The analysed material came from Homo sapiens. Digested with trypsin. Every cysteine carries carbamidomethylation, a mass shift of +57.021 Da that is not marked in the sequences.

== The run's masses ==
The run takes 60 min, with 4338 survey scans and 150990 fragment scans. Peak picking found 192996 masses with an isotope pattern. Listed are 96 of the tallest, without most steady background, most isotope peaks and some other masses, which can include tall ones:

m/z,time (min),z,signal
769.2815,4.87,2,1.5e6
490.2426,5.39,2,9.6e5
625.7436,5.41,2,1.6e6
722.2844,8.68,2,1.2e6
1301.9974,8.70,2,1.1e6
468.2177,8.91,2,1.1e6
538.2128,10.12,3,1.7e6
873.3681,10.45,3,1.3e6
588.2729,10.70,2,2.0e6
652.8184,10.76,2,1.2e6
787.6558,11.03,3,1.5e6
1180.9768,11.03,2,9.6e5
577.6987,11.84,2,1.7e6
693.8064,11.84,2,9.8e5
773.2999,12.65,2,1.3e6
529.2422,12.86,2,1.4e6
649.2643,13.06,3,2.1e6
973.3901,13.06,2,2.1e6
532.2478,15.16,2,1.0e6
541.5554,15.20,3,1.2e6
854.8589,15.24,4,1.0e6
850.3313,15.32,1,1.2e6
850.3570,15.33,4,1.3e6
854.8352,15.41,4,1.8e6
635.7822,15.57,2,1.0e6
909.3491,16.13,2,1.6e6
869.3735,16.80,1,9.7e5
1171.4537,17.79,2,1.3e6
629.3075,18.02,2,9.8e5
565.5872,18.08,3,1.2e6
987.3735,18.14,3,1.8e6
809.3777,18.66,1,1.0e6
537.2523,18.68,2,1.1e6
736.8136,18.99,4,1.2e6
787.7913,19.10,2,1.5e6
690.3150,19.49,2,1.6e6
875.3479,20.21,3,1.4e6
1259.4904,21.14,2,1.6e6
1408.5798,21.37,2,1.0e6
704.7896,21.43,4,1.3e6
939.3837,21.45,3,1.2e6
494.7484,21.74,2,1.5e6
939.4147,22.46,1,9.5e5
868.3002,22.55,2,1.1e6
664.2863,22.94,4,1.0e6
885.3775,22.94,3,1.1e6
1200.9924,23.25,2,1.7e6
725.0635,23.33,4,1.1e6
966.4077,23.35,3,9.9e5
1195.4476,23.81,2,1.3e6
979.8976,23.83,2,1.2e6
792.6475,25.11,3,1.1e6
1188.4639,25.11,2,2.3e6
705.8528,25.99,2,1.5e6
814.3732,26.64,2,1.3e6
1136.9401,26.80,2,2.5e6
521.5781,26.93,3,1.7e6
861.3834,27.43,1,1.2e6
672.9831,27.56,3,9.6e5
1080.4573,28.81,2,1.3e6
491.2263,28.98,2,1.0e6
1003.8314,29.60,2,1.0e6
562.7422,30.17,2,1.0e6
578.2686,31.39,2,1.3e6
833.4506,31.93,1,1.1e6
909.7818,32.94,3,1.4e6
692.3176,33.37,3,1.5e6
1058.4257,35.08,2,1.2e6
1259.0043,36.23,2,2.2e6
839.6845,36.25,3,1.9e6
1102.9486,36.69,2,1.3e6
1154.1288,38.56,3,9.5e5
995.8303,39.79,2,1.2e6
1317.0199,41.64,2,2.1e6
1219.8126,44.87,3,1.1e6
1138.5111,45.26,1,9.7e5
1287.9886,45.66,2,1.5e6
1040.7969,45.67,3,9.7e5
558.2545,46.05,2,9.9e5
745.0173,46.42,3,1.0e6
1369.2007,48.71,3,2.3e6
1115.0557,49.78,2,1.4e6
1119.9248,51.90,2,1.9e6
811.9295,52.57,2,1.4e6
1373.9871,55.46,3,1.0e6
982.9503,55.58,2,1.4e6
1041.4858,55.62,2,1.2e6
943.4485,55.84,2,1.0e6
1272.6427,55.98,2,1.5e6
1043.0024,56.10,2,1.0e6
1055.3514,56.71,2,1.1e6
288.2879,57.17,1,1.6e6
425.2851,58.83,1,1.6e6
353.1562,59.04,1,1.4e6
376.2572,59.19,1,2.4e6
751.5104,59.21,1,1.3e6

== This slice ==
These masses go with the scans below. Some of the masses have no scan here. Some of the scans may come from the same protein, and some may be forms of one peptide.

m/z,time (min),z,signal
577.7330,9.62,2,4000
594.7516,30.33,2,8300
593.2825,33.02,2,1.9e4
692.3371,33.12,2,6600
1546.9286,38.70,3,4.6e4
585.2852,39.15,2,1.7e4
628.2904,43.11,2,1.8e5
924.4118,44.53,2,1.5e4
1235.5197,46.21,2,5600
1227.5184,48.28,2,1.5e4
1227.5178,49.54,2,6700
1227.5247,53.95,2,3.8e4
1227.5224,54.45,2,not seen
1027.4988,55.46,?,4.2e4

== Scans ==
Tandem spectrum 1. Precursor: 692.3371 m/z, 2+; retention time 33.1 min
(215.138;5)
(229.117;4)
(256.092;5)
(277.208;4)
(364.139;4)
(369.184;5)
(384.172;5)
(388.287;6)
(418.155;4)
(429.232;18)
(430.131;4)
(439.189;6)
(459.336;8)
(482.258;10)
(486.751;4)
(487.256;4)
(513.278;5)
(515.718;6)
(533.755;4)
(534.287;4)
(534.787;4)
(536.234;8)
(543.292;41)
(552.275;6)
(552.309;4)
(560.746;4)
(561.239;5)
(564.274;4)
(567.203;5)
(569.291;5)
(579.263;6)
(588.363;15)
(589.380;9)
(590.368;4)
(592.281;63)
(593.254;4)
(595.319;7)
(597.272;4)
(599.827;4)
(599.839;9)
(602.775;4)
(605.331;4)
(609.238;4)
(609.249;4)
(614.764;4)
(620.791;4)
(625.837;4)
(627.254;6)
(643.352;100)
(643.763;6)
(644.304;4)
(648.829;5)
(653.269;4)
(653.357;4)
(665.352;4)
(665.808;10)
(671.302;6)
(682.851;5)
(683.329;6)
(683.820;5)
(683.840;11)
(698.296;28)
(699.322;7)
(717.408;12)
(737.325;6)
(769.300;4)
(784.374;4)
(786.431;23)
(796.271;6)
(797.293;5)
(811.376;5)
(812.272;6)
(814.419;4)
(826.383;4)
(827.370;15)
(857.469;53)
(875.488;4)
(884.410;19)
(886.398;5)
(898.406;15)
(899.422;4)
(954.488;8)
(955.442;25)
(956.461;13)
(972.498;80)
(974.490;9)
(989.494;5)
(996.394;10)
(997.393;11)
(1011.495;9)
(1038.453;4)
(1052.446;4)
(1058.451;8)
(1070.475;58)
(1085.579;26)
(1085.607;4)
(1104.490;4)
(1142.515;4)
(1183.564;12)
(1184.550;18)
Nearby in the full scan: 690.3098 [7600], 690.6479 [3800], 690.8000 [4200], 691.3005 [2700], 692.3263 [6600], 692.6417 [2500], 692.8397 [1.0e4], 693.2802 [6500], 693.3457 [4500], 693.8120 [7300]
Match: SLLDAS[Phospho]EEAIKK
ID confidence: 99%
Not ruled out: none in contention
Source protein: Vinculin (VCL, P18206)
Annotated peaks: {"int(LD)": 229.117, "y3": 388.287, "b4": 429.232, "y4": 459.336, "b5-H2O": 482.258, "y9-H3PO4²⁺": 486.751, "y9-H3PO4²⁺ M+1": 487.256, "y10-H3PO4²⁺": 543.292, "b6-H3PO4": 569.291, "y5": 588.363, "y10²⁺": 592.281, "y11-H3PO4²⁺": 599.839, "parent-H3PO4²⁺": 643.352, "y11²⁺": 648.829, "parent-H2O²⁺": 683.329, "parent-NH3²⁺": 683.820, "y6": 717.408, "y7-H3PO4": 786.431, "b8-H3PO4": 827.370, "y8-H3PO4": 857.469, "y7": 884.410, "b9-H3PO4": 898.406, "y8": 955.442, "y9-H3PO4": 972.498, "b9": 996.394, "b9 M+1": 997.393, "b10-H3PO4": 1011.495, "y9-H2O": 1052.446, "y9": 1070.475, "y10-H3PO4": 1085.579, "y10": 1183.564}

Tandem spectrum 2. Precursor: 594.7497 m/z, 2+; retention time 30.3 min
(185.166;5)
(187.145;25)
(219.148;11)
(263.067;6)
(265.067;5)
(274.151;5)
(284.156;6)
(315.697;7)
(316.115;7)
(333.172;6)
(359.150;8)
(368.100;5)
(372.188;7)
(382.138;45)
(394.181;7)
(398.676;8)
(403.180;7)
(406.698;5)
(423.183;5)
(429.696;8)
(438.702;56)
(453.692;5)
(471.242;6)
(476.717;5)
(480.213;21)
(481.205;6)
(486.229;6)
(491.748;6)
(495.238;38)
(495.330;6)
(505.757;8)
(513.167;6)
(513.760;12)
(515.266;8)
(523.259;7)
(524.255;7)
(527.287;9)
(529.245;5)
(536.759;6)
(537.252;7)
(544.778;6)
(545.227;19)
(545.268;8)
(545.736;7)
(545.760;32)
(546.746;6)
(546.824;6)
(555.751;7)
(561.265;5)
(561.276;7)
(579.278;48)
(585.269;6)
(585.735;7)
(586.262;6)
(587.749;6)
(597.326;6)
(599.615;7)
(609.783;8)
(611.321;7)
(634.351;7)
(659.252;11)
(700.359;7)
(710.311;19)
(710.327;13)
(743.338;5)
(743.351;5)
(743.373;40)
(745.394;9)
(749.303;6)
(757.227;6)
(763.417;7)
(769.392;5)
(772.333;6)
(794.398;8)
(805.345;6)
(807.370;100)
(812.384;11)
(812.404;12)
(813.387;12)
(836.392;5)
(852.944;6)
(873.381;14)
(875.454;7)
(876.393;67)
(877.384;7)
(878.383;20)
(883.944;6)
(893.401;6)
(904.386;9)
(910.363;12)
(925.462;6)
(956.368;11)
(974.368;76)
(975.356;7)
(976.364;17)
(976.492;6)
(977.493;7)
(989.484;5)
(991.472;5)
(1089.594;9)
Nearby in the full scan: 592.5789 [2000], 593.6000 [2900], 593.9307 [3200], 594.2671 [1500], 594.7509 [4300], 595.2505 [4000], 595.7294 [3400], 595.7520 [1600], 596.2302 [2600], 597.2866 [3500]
Match: TIS[Phospho]PMVM[Oxidation]DAK
ID confidence: 99%
Not ruled out: none in contention
Source protein: Vinculin (VCL, P18206)
Annotated peaks: {"a2": 187.145, "int(M[Oxidation]D)": 263.067, "b3-H3PO4": 284.156, "y3": 333.172, "b3": 382.138, "y8-H3PO4²⁺": 438.702, "y4": 480.213, "y9-H3PO4²⁺": 495.238, "parent-H3PO4²⁺": 545.760, "y5-H2O": 561.265, "y5": 579.278, "b6-H3PO4": 611.321, "y6": 710.327, "y7-CH4SO": 743.373, "y7": 807.370, "b8-H3PO4": 873.381, "y8-H3PO4": 876.393, "y8-H2O": 956.368, "y8": 974.368, "y9-H3PO4": 989.484}

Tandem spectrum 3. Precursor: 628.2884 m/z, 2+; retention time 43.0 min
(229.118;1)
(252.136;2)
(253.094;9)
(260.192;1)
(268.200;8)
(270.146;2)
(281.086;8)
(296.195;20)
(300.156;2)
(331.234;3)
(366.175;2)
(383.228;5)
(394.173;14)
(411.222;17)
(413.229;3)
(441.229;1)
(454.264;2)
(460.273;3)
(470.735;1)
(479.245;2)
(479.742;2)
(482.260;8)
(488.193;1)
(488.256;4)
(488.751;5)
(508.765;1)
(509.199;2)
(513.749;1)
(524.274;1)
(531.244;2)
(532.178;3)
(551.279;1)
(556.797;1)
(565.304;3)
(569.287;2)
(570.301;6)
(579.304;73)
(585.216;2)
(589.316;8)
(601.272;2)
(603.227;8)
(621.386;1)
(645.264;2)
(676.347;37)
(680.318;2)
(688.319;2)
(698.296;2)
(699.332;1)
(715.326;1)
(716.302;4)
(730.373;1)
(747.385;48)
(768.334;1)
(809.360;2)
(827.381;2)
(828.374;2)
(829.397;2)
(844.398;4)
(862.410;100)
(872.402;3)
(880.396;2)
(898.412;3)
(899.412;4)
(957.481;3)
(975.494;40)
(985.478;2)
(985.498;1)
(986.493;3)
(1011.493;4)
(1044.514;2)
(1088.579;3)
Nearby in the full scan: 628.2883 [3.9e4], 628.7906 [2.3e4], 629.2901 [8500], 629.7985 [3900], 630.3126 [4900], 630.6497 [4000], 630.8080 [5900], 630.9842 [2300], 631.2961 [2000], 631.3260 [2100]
Against scan 1, this peptide measures about 128.10 Da lighter. Moved by the same mass: that scan's y3 to 260.192 (y2 here), y4 to 331.234 (y3 here), y5 to 460.273 (y4 here), y6 to 589.316 (y5 here).
Match: S[Phospho]LLDASEEAIK
ID confidence: 99%
Not ruled out: none in contention
Source protein: Vinculin (VCL, P18206)
Annotated peaks: {"int(LD)": 229.118, "a2": 253.094, "y2": 260.192, "b2": 281.086, "b3-H3PO4": 296.195, "int(LDA)": 300.156, "y3": 331.234, "a3": 366.175, "b3": 394.173, "b4-H3PO4": 411.222, "y4": 460.273, "y9-H2O²⁺": 479.245, "y9-NH3²⁺": 479.742, "b5-H3PO4": 482.260, "y9²⁺": 488.256, "b4": 509.199, "b6-H3PO4": 569.287, "parent-H3PO4²⁺": 579.304, "y5": 589.316, "y6": 676.347, "y7": 747.385, "b8-H3PO4": 827.381, "y8-H2O": 844.398, "y8": 862.410, "b9-H3PO4": 898.412, "b9-H3PO4 M+1": 899.412, "y9-H2O": 957.481, "y9": 975.494, "b10-H3PO4": 1011.493, "y10": 1088.579}

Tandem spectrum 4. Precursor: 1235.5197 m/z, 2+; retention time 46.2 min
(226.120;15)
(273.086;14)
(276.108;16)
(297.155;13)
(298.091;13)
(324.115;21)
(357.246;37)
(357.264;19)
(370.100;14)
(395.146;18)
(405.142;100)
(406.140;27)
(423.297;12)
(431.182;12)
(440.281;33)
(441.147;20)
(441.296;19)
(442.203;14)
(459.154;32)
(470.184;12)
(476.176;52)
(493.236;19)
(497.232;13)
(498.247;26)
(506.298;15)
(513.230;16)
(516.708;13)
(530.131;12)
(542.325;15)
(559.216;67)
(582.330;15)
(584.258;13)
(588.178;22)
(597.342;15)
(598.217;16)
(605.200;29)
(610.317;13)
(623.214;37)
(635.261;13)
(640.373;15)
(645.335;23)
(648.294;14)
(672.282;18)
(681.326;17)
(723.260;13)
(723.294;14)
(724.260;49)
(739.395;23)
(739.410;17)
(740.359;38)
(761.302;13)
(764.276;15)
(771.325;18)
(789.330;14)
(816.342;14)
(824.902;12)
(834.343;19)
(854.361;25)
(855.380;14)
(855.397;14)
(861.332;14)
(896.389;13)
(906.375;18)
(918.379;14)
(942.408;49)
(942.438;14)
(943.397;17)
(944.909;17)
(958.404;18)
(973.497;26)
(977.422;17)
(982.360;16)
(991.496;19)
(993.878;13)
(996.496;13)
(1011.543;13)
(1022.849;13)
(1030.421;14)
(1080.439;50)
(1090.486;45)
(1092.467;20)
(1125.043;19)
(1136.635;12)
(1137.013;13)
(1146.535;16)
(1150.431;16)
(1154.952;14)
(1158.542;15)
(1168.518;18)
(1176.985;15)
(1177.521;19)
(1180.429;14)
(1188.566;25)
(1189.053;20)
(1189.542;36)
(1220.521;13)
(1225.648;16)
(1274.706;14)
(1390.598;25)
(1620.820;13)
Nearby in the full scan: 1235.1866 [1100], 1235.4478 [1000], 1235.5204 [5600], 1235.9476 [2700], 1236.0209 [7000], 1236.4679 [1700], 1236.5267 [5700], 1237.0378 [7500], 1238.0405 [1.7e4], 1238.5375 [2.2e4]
Match: M[Oxidation]QEAM[Oxidation]TQEVSDVFSDTTT[Phospho]PIK
ID confidence: 95%
Not ruled out: none in contention
Source protein: Vinculin (VCL, P18206)
Annotated peaks: {"y3": 357.246, "b3": 405.142, "y4-H3PO4": 440.281, "b4-NH3": 459.154, "b4": 476.176, "b5-CH4SO": 559.216, "b5-H2O": 605.200, "b5": 623.214, "b6": 724.260, "y6": 740.359, "y15-H3PO4²⁺": 824.902, "y7": 855.380, "y8": 942.408, "y9-H3PO4": 991.496, "b9": 1080.439, "b10-NH3": 1150.431, "y10": 1188.566, "y12": 1390.598}

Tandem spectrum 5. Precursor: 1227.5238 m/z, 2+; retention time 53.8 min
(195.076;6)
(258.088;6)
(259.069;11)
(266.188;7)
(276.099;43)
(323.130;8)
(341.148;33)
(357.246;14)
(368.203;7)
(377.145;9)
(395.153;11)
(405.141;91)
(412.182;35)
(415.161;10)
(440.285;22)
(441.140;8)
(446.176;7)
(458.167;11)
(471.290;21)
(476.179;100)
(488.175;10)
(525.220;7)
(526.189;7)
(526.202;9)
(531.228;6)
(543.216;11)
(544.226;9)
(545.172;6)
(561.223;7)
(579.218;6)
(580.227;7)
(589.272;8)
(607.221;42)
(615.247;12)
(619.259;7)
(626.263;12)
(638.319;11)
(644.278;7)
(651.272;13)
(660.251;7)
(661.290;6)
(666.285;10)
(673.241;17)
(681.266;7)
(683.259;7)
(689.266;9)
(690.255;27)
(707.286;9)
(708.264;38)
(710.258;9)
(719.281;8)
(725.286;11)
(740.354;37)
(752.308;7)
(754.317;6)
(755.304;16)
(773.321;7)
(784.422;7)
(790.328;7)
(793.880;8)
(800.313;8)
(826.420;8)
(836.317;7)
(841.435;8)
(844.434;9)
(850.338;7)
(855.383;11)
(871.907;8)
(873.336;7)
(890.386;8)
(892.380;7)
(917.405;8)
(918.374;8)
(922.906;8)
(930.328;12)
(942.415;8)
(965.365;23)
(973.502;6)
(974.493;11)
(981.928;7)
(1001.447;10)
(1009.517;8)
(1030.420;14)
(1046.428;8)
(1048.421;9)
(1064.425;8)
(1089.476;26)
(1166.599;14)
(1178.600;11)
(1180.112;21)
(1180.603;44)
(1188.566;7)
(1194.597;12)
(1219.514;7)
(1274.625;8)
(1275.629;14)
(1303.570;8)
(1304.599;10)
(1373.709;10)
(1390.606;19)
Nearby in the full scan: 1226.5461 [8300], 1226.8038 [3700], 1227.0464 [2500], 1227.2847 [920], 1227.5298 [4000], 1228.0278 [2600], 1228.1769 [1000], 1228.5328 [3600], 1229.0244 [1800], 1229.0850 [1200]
Against scan 4, this peptide measures about 15.99 Da lighter. The peaks in common include that scan's b3, b4, y3, y6, y7, y8, y10 and y12. Moved by the same mass: scan 4's b5 to 607.221, b6 to 708.264, b9 to 1064.425.
Match: M[Oxidation]QEAMTQEVSDVFSDTTT[Phospho]PIK
ID confidence: 95%
Not ruled out: none in contention
Source protein: Vinculin (VCL, P18206)
Annotated peaks: {"b2-H2O": 258.088, "b2-NH3": 259.069, "b2": 276.099, "y3": 357.246, "a3": 377.145, "b3": 405.141, "b4-CH4SO": 412.182, "y4-H3PO4": 440.285, "b4-H2O": 458.167, "b4": 476.179, "b5-CH4SO": 543.216, "b5": 607.221, "b6-H2O": 690.255, "b6": 708.264, "y6": 740.354, "b7": 836.317, "y8-H3PO4": 844.434, "y7": 855.383, "y8": 942.415, "b8": 965.365, "b9-H2O": 1046.428, "b9": 1064.425, "y9": 1089.476, "y10": 1188.566, "y11": 1303.570, "y12": 1390.606}

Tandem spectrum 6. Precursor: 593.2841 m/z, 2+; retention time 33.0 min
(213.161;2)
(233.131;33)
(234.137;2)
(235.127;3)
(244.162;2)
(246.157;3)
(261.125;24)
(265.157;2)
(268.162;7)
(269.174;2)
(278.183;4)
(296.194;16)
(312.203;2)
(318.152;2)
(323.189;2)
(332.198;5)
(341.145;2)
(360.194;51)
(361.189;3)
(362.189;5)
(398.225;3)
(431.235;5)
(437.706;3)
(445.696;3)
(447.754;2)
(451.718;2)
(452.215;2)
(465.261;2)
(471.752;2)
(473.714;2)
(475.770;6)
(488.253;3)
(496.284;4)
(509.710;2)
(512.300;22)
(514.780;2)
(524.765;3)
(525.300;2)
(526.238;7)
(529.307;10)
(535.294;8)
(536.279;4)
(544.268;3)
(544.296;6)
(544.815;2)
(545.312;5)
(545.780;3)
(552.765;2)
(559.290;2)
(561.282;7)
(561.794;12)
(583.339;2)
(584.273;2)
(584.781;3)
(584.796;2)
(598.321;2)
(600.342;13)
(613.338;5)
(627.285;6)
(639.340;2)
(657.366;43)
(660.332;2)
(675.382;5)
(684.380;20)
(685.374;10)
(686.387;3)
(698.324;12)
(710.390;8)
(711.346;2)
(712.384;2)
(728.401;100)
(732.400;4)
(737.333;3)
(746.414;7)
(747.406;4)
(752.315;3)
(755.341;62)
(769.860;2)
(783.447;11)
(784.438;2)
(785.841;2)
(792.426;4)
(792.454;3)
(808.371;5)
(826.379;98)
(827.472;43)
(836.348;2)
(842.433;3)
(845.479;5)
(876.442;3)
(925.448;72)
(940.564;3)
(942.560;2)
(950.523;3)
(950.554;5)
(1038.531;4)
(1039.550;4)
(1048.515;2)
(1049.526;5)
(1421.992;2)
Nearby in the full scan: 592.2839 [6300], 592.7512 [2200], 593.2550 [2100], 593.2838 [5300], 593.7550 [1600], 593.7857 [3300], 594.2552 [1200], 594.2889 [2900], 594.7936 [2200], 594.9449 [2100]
Match: M[Oxidation]LVAGATS[Phospho]IAR
ID confidence: 98%
Not ruled out: none in contention
Source protein: Vinculin (VCL, P18206)
Annotated peaks: {"int(LV)": 213.161, "a2": 233.131, "y2": 246.157, "b2": 261.125, "y5-H3PO4²⁺": 265.157, "b3-CH4SO": 296.194, "a3": 332.198, "b3": 360.194, "b4": 431.235, "b5": 488.253, "y4": 526.238, "y5-H3PO4": 529.307, "parent-H3PO4²⁺": 544.296, "b6": 559.290, "y6-H3PO4": 600.342, "y5": 627.285, "y7-H3PO4": 657.366, "b7": 660.332, "y6": 698.324, "y8-H3PO4": 728.401, "y7-H2O": 737.333, "y7": 755.341, "y8-H2O": 808.371, "y8": 826.379, "y9-H3PO4": 827.472, "b9-H3PO4": 842.433, "y9": 925.448, "y10-H3PO4": 940.564, "y10": 1038.531}

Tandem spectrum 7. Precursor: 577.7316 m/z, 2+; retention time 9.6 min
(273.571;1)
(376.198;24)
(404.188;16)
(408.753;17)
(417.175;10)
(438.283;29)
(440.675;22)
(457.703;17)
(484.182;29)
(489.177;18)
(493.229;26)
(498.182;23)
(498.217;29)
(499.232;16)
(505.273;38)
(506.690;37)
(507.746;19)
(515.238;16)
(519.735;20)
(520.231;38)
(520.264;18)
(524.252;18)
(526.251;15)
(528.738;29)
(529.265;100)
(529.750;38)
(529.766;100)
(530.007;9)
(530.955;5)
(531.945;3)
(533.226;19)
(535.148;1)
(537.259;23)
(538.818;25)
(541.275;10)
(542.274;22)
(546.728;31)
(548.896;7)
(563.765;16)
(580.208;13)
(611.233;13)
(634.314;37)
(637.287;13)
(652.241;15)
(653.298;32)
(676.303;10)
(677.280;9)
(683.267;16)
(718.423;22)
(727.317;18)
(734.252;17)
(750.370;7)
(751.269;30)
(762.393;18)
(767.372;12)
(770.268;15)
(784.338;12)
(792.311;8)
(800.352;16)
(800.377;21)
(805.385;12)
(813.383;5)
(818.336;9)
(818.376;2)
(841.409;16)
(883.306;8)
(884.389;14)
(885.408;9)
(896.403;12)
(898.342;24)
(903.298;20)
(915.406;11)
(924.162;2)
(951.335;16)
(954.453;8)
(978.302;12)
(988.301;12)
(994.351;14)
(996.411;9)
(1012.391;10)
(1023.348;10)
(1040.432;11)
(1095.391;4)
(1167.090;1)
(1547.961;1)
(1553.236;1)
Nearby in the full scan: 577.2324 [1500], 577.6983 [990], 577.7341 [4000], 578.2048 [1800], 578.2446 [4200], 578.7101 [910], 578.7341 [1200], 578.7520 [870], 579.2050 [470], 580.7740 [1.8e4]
Match: AANFENHS[Phospho]GK
ID confidence: 99%
Not ruled out: none in contention
Source protein: Vinculin (VCL, P18206)
Annotated peaks: {"a4": 376.198, "b4": 404.188, "y7-H2O²⁺": 440.675, "y8-H3PO4²⁺": 457.703, "y9-H3PO4²⁺": 493.229, "y8-NH3²⁺": 498.182, "y8²⁺": 506.690, "y5-H3PO4": 524.252, "parent-H3PO4²⁺": 528.738, "b5": 533.226, "y6-H3PO4": 653.298, "y6-NH3": 734.252, "y6": 751.269, "b7": 784.338, "y7-H3PO4": 800.377, "y7": 898.342, "b8": 951.335, "y8": 1012.391}

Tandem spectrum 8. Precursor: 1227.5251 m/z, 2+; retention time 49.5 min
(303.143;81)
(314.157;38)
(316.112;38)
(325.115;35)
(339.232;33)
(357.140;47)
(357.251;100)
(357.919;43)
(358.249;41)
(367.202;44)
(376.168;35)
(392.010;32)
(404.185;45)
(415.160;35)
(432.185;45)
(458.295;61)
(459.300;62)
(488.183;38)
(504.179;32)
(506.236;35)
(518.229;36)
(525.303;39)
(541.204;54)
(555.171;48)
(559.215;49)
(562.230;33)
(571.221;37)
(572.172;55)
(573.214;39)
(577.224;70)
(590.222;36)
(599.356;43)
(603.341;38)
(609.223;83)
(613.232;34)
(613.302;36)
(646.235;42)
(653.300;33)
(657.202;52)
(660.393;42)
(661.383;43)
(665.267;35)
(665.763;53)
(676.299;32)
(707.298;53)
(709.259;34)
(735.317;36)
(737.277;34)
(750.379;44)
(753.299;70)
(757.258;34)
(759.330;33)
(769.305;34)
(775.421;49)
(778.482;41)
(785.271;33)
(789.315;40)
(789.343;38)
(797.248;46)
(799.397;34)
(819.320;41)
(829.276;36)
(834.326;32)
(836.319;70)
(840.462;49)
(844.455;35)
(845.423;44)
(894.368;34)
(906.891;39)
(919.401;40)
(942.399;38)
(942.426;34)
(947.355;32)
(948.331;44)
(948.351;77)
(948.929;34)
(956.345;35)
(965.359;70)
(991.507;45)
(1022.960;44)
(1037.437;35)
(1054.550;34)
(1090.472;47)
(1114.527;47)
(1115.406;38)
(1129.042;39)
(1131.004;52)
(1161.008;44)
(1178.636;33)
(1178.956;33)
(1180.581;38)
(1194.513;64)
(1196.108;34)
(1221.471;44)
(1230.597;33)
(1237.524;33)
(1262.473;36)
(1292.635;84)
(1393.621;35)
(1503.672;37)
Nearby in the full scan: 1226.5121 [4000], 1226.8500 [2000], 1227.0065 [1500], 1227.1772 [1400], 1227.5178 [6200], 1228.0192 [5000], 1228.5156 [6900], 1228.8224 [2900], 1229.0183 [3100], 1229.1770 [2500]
Same precursor as scan 5, but 4 min earlier. A modification may sit on another residue here, which would move the fragments between the two sites. Shared peaks include scan 5's b7, b8, y3 and y8.
Match: M[Oxidation]QEAMTQEVSDVFS[Phospho]DTTTPIK
ID confidence: 90%
Not ruled out: none in contention
Source protein: Vinculin (VCL, P18206)
Annotated peaks: {"y3": 357.251, "y4": 458.295, "y6": 660.393, "y7": 775.421, "b7": 836.319, "y8-H3PO4": 844.455, "y8": 942.426, "b8-H2O": 947.355, "b8-NH3": 948.351, "b8": 965.359, "y9-H3PO4": 991.507, "y12-H3PO4": 1292.635}

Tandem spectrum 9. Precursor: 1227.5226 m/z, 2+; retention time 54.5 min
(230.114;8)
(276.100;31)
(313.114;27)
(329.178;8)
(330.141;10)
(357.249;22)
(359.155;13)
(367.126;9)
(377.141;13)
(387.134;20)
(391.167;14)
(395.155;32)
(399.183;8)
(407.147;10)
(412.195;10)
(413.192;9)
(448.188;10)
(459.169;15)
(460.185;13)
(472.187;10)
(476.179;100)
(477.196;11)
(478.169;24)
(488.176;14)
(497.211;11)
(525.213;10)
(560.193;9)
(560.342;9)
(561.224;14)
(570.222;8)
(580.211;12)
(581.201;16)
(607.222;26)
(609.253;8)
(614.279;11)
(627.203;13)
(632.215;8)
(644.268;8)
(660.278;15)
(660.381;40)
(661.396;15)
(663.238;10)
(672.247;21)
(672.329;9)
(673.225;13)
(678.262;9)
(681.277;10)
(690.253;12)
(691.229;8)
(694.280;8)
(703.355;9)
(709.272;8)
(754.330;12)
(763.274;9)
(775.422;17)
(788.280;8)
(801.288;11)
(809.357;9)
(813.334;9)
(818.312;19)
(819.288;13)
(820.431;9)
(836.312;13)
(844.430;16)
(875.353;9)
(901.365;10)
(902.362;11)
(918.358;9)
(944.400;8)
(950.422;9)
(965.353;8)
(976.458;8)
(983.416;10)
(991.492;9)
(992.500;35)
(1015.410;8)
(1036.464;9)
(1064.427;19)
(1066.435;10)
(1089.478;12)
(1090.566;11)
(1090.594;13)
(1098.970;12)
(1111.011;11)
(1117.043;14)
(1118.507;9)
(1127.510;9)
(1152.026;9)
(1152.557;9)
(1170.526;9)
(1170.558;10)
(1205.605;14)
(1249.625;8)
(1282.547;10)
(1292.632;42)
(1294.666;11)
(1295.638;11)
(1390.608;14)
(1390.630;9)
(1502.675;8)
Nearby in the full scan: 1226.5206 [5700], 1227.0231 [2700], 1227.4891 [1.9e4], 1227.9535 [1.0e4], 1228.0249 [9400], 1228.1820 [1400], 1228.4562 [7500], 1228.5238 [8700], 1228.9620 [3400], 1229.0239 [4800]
Same precursor as scan 5. A modification may sit on another residue here, which would move the fragments between the two sites. The peaks in common include that scan's b4, b5, b7, b8, b9, y3, y9 and y12.
Match: M[Oxidation]QEAMTQEVSDVFS[Phospho]DTTTPIK
ID confidence: 90%
Not ruled out: M[Oxidation]QEAMTQEVSDVFSDTTT[Phospho]PIK [5%]
The doubt is over which residue is modified.
Source protein: Vinculin (VCL, P18206)
Annotated peaks under the best match: {"b2": 276.100, "y3": 357.249, "int(TQE)": 359.155, "b3-H2O": 387.134, "int(QEAM)": 460.185, "b4": 476.179, "b5": 607.222, "b6-CH4SO": 644.268, "y6": 660.381, "b6-H2O": 690.253, "y7": 775.422, "b7-H2O": 818.312, "b7-NH3": 819.288, "b7": 836.312, "y8-H3PO4": 844.430, "b8-CH4SO": 901.365, "b8-CH4SO M+1": 902.362, "b8": 965.353, "y18-H3PO4²⁺": 976.458, "y9-H3PO4": 991.492, "b9": 1064.427, "y9": 1089.478, "y10-H3PO4": 1090.566, "y10-H2O": 1170.558, "y11-H3PO4": 1205.605, "y12-H3PO4": 1292.632, "y12": 1390.608}

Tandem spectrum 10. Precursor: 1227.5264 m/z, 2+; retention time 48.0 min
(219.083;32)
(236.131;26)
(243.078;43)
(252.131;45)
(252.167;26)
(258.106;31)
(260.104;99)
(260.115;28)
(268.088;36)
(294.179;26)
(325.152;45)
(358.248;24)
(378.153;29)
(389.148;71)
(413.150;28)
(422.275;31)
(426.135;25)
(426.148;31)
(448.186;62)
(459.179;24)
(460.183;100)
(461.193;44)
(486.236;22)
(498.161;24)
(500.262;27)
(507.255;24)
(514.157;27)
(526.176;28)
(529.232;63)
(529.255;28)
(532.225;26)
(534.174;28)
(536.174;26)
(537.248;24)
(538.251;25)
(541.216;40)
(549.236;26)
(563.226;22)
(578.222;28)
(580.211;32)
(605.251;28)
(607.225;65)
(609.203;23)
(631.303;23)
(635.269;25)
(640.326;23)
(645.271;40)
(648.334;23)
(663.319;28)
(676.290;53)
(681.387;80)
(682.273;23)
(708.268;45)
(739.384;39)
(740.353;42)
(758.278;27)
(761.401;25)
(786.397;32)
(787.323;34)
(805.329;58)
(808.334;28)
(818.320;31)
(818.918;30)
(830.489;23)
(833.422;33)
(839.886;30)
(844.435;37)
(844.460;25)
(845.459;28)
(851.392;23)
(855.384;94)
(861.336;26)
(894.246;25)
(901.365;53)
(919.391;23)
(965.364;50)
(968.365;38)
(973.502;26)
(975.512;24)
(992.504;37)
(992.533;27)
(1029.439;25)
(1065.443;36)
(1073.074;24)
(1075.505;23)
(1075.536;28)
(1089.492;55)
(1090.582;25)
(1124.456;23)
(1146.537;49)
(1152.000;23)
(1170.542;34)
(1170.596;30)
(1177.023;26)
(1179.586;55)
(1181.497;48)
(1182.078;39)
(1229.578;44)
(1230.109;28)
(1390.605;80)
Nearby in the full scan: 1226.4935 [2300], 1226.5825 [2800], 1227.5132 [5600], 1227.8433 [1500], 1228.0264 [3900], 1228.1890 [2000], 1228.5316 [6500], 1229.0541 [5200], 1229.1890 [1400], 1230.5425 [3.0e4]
The same precursor as scan 5, but 6 min earlier. A modification may sit on another residue here, which would move the fragments between the two sites. Shared peaks include scan 5's b5, b6, b8, y6, y7, y9 and y12.
Match: MQEAM[Oxidation]TQEVSDVFSDTTT[Phospho]PIK
ID confidence: 90%
Not ruled out: MQEAM[Oxidation]TQEVSDVFSDTT[Phospho]TPIK [5%]
The doubt is over which residue is modified.
Source protein: Vinculin (VCL, P18206)
Annotated peaks under the best match: {"b2-NH3": 243.078, "b2": 260.104, "b3": 389.148, "int(AM[Oxidation]TQ)": 448.186, "b4": 460.183, "b5": 607.225, "b6": 708.268, "y6": 740.353, "b7-H2O": 818.320, "y8-H3PO4": 844.435, "y7": 855.384, "b8-CH4SO": 901.365, "b8": 965.364, "y9": 1089.492, "y10-H3PO4": 1090.582, "y10-H2O": 1170.542, "y12": 1390.605}

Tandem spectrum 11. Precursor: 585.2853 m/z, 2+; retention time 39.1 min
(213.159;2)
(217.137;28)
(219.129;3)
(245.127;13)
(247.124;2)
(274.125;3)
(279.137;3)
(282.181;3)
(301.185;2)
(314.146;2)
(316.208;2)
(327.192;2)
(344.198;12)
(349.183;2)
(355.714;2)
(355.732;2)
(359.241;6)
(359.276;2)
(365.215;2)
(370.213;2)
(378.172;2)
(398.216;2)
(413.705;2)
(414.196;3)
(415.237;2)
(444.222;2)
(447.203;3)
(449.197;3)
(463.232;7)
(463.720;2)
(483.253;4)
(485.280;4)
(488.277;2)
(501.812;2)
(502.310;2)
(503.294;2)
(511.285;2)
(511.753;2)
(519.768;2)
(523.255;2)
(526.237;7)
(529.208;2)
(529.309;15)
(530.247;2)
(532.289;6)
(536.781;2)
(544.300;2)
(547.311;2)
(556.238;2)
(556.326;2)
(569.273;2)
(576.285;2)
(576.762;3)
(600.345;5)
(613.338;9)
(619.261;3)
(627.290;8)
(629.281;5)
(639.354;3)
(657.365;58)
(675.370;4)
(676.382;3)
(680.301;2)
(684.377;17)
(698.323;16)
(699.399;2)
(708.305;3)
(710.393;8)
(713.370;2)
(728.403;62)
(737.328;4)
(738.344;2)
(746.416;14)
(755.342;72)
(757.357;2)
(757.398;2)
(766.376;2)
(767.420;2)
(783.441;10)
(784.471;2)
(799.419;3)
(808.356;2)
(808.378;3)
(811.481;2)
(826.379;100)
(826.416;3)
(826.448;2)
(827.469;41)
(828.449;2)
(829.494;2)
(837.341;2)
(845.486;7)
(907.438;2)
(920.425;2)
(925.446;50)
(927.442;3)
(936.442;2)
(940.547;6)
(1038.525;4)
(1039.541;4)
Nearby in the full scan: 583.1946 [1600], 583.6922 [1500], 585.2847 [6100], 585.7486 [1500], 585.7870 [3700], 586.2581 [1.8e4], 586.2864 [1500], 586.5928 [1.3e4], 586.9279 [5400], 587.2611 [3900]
Against scan 6, the neutral mass is about 16.00 Da lighter. Recurring here: that scan's y4, y5, y6, y7, y8, y9 and y10. Shifted by that mass: scan 6's b2 to 245.127, b3 to 344.198, b4 to 415.237.
Match: MLVAGATS[Phospho]IAR
ID confidence: 98%
Not ruled out: none in contention
Source protein: Vinculin (VCL, P18206)
Annotated peaks: {"int(LV)": 213.159, "a2": 217.137, "b2": 245.127, "y5²⁺": 314.146, "a3": 316.208, "b3": 344.198, "y3": 359.241, "y7²⁺": 378.172, "b4": 415.237, "y9²⁺": 463.232, "y10²⁺": 519.768, "y4": 526.237, "y5-H3PO4": 529.309, "parent-H2O²⁺": 576.285, "y6-H3PO4": 600.345, "y5": 627.290, "y7-H3PO4": 657.365, "y6-H2O": 680.301, "y6": 698.323, "b8-H3PO4": 713.370, "y8-H3PO4": 728.403, "y7-H2O": 737.328, "y7": 755.342, "y8-H2O": 808.378, "y8": 826.379, "b9-H3PO4": 826.448, "y9-H3PO4": 827.469, "y9-H2O": 907.438, "y9": 925.446, "y10-H3PO4": 940.547, "y10": 1038.525}

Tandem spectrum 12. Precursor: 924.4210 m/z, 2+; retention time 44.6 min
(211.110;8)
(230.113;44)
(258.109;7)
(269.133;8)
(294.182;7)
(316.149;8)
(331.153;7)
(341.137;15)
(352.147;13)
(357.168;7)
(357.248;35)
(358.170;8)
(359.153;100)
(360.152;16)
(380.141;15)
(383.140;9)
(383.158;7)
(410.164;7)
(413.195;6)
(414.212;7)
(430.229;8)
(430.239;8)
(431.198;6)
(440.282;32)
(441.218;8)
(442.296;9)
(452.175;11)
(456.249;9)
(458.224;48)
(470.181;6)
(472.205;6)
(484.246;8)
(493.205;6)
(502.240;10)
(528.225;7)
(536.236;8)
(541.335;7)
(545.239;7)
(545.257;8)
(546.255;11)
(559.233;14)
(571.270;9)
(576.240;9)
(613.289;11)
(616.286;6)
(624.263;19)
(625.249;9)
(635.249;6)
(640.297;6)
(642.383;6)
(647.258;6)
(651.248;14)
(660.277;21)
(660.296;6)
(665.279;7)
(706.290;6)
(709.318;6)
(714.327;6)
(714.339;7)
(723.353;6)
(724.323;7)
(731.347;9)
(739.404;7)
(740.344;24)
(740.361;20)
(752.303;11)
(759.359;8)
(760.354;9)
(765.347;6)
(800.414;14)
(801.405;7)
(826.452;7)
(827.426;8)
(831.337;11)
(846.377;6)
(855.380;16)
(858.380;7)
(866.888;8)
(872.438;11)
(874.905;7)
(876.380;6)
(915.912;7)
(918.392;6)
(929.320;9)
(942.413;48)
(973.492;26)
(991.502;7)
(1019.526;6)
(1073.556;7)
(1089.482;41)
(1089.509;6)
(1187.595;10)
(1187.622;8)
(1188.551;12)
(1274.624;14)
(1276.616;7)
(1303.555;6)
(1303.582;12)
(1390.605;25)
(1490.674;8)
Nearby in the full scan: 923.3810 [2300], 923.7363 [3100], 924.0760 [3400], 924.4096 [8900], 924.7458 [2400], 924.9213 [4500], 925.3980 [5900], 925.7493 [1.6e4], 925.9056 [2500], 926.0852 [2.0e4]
Relative to scan 9, the neutral mass is about 606.20 Da lighter. Shared peaks include scan 9's y3, y9 and y12. Moved by the same mass: that scan's b7 to 230.113 (b2 here), b8 to 359.153 (b3 here), b9 to 458.224 (b4 here).
Match: TQEVSDVFSDTTT[Phospho]PIK
ID confidence: 95%
Not ruled out: none in contention
Source protein: Vinculin (VCL, P18206)
Annotated peaks: {"b2": 230.113, "int(QE)": 258.109, "int(EVS)": 316.149, "y3": 357.248, "b3": 359.153, "a4": 430.229, "y4-H3PO4": 440.282, "b4": 458.224, "int(TT[Phospho]PI)": 493.205, "b5-NH3": 528.225, "y9-H2O²⁺": 536.236, "y5-H3PO4": 541.335, "y9²⁺": 545.239, "b5": 545.257, "y6-H3PO4": 642.383, "b6": 660.277, "y6": 740.361, "b7": 759.359, "y7": 855.380, "parent-NH3²⁺": 915.912, "y8": 942.413, "y9-H3PO4": 991.502, "y9": 1089.482, "y10": 1188.551, "y11": 1303.582, "y12": 1390.605, "b14-H3PO4": 1490.674}

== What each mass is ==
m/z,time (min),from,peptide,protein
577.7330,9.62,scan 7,AANFENHS[Phospho]GK,VCL
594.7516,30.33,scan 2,TIS[Phospho]PMVM[Oxidation]DAK,VCL
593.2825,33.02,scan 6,M[Oxidation]LVAGATS[Phospho]IAR,VCL
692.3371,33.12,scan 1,SLLDAS[Phospho]EEAIKK,VCL
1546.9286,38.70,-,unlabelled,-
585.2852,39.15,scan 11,MLVAGATS[Phospho]IAR,VCL
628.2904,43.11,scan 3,S[Phospho]LLDASEEAIK,VCL
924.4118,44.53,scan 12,TQEVSDVFSDTTT[Phospho]PIK,VCL
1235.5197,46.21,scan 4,M[Oxidation]QEAM[Oxidation]TQEVSDVFSDTTT[Phospho]PIK,VCL
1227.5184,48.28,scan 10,MQEAM[Oxidation]TQEVSDVFSDTTT[Phospho]PIK (site uncertain),VCL
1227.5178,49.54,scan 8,M[Oxidation]QEAMTQEVSDVFS[Phospho]DTTTPIK,VCL
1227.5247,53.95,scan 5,M[Oxidation]QEAMTQEVSDVFSDTTT[Phospho]PIK,VCL
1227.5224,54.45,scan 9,M[Oxidation]QEAMTQEVSDVFS[Phospho]DTTTPIK (site uncertain),VCL
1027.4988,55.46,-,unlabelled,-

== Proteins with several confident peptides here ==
- Scans 1, 2, 3, 4, 5, 6, 7, 8, 9, 10, 11 and 12: 7 peptides of Vinculin (VCL, P18206). These scans cover residues 587-607, 630-639, 721-732, 748-758 and 793-802 of its 1134 residues.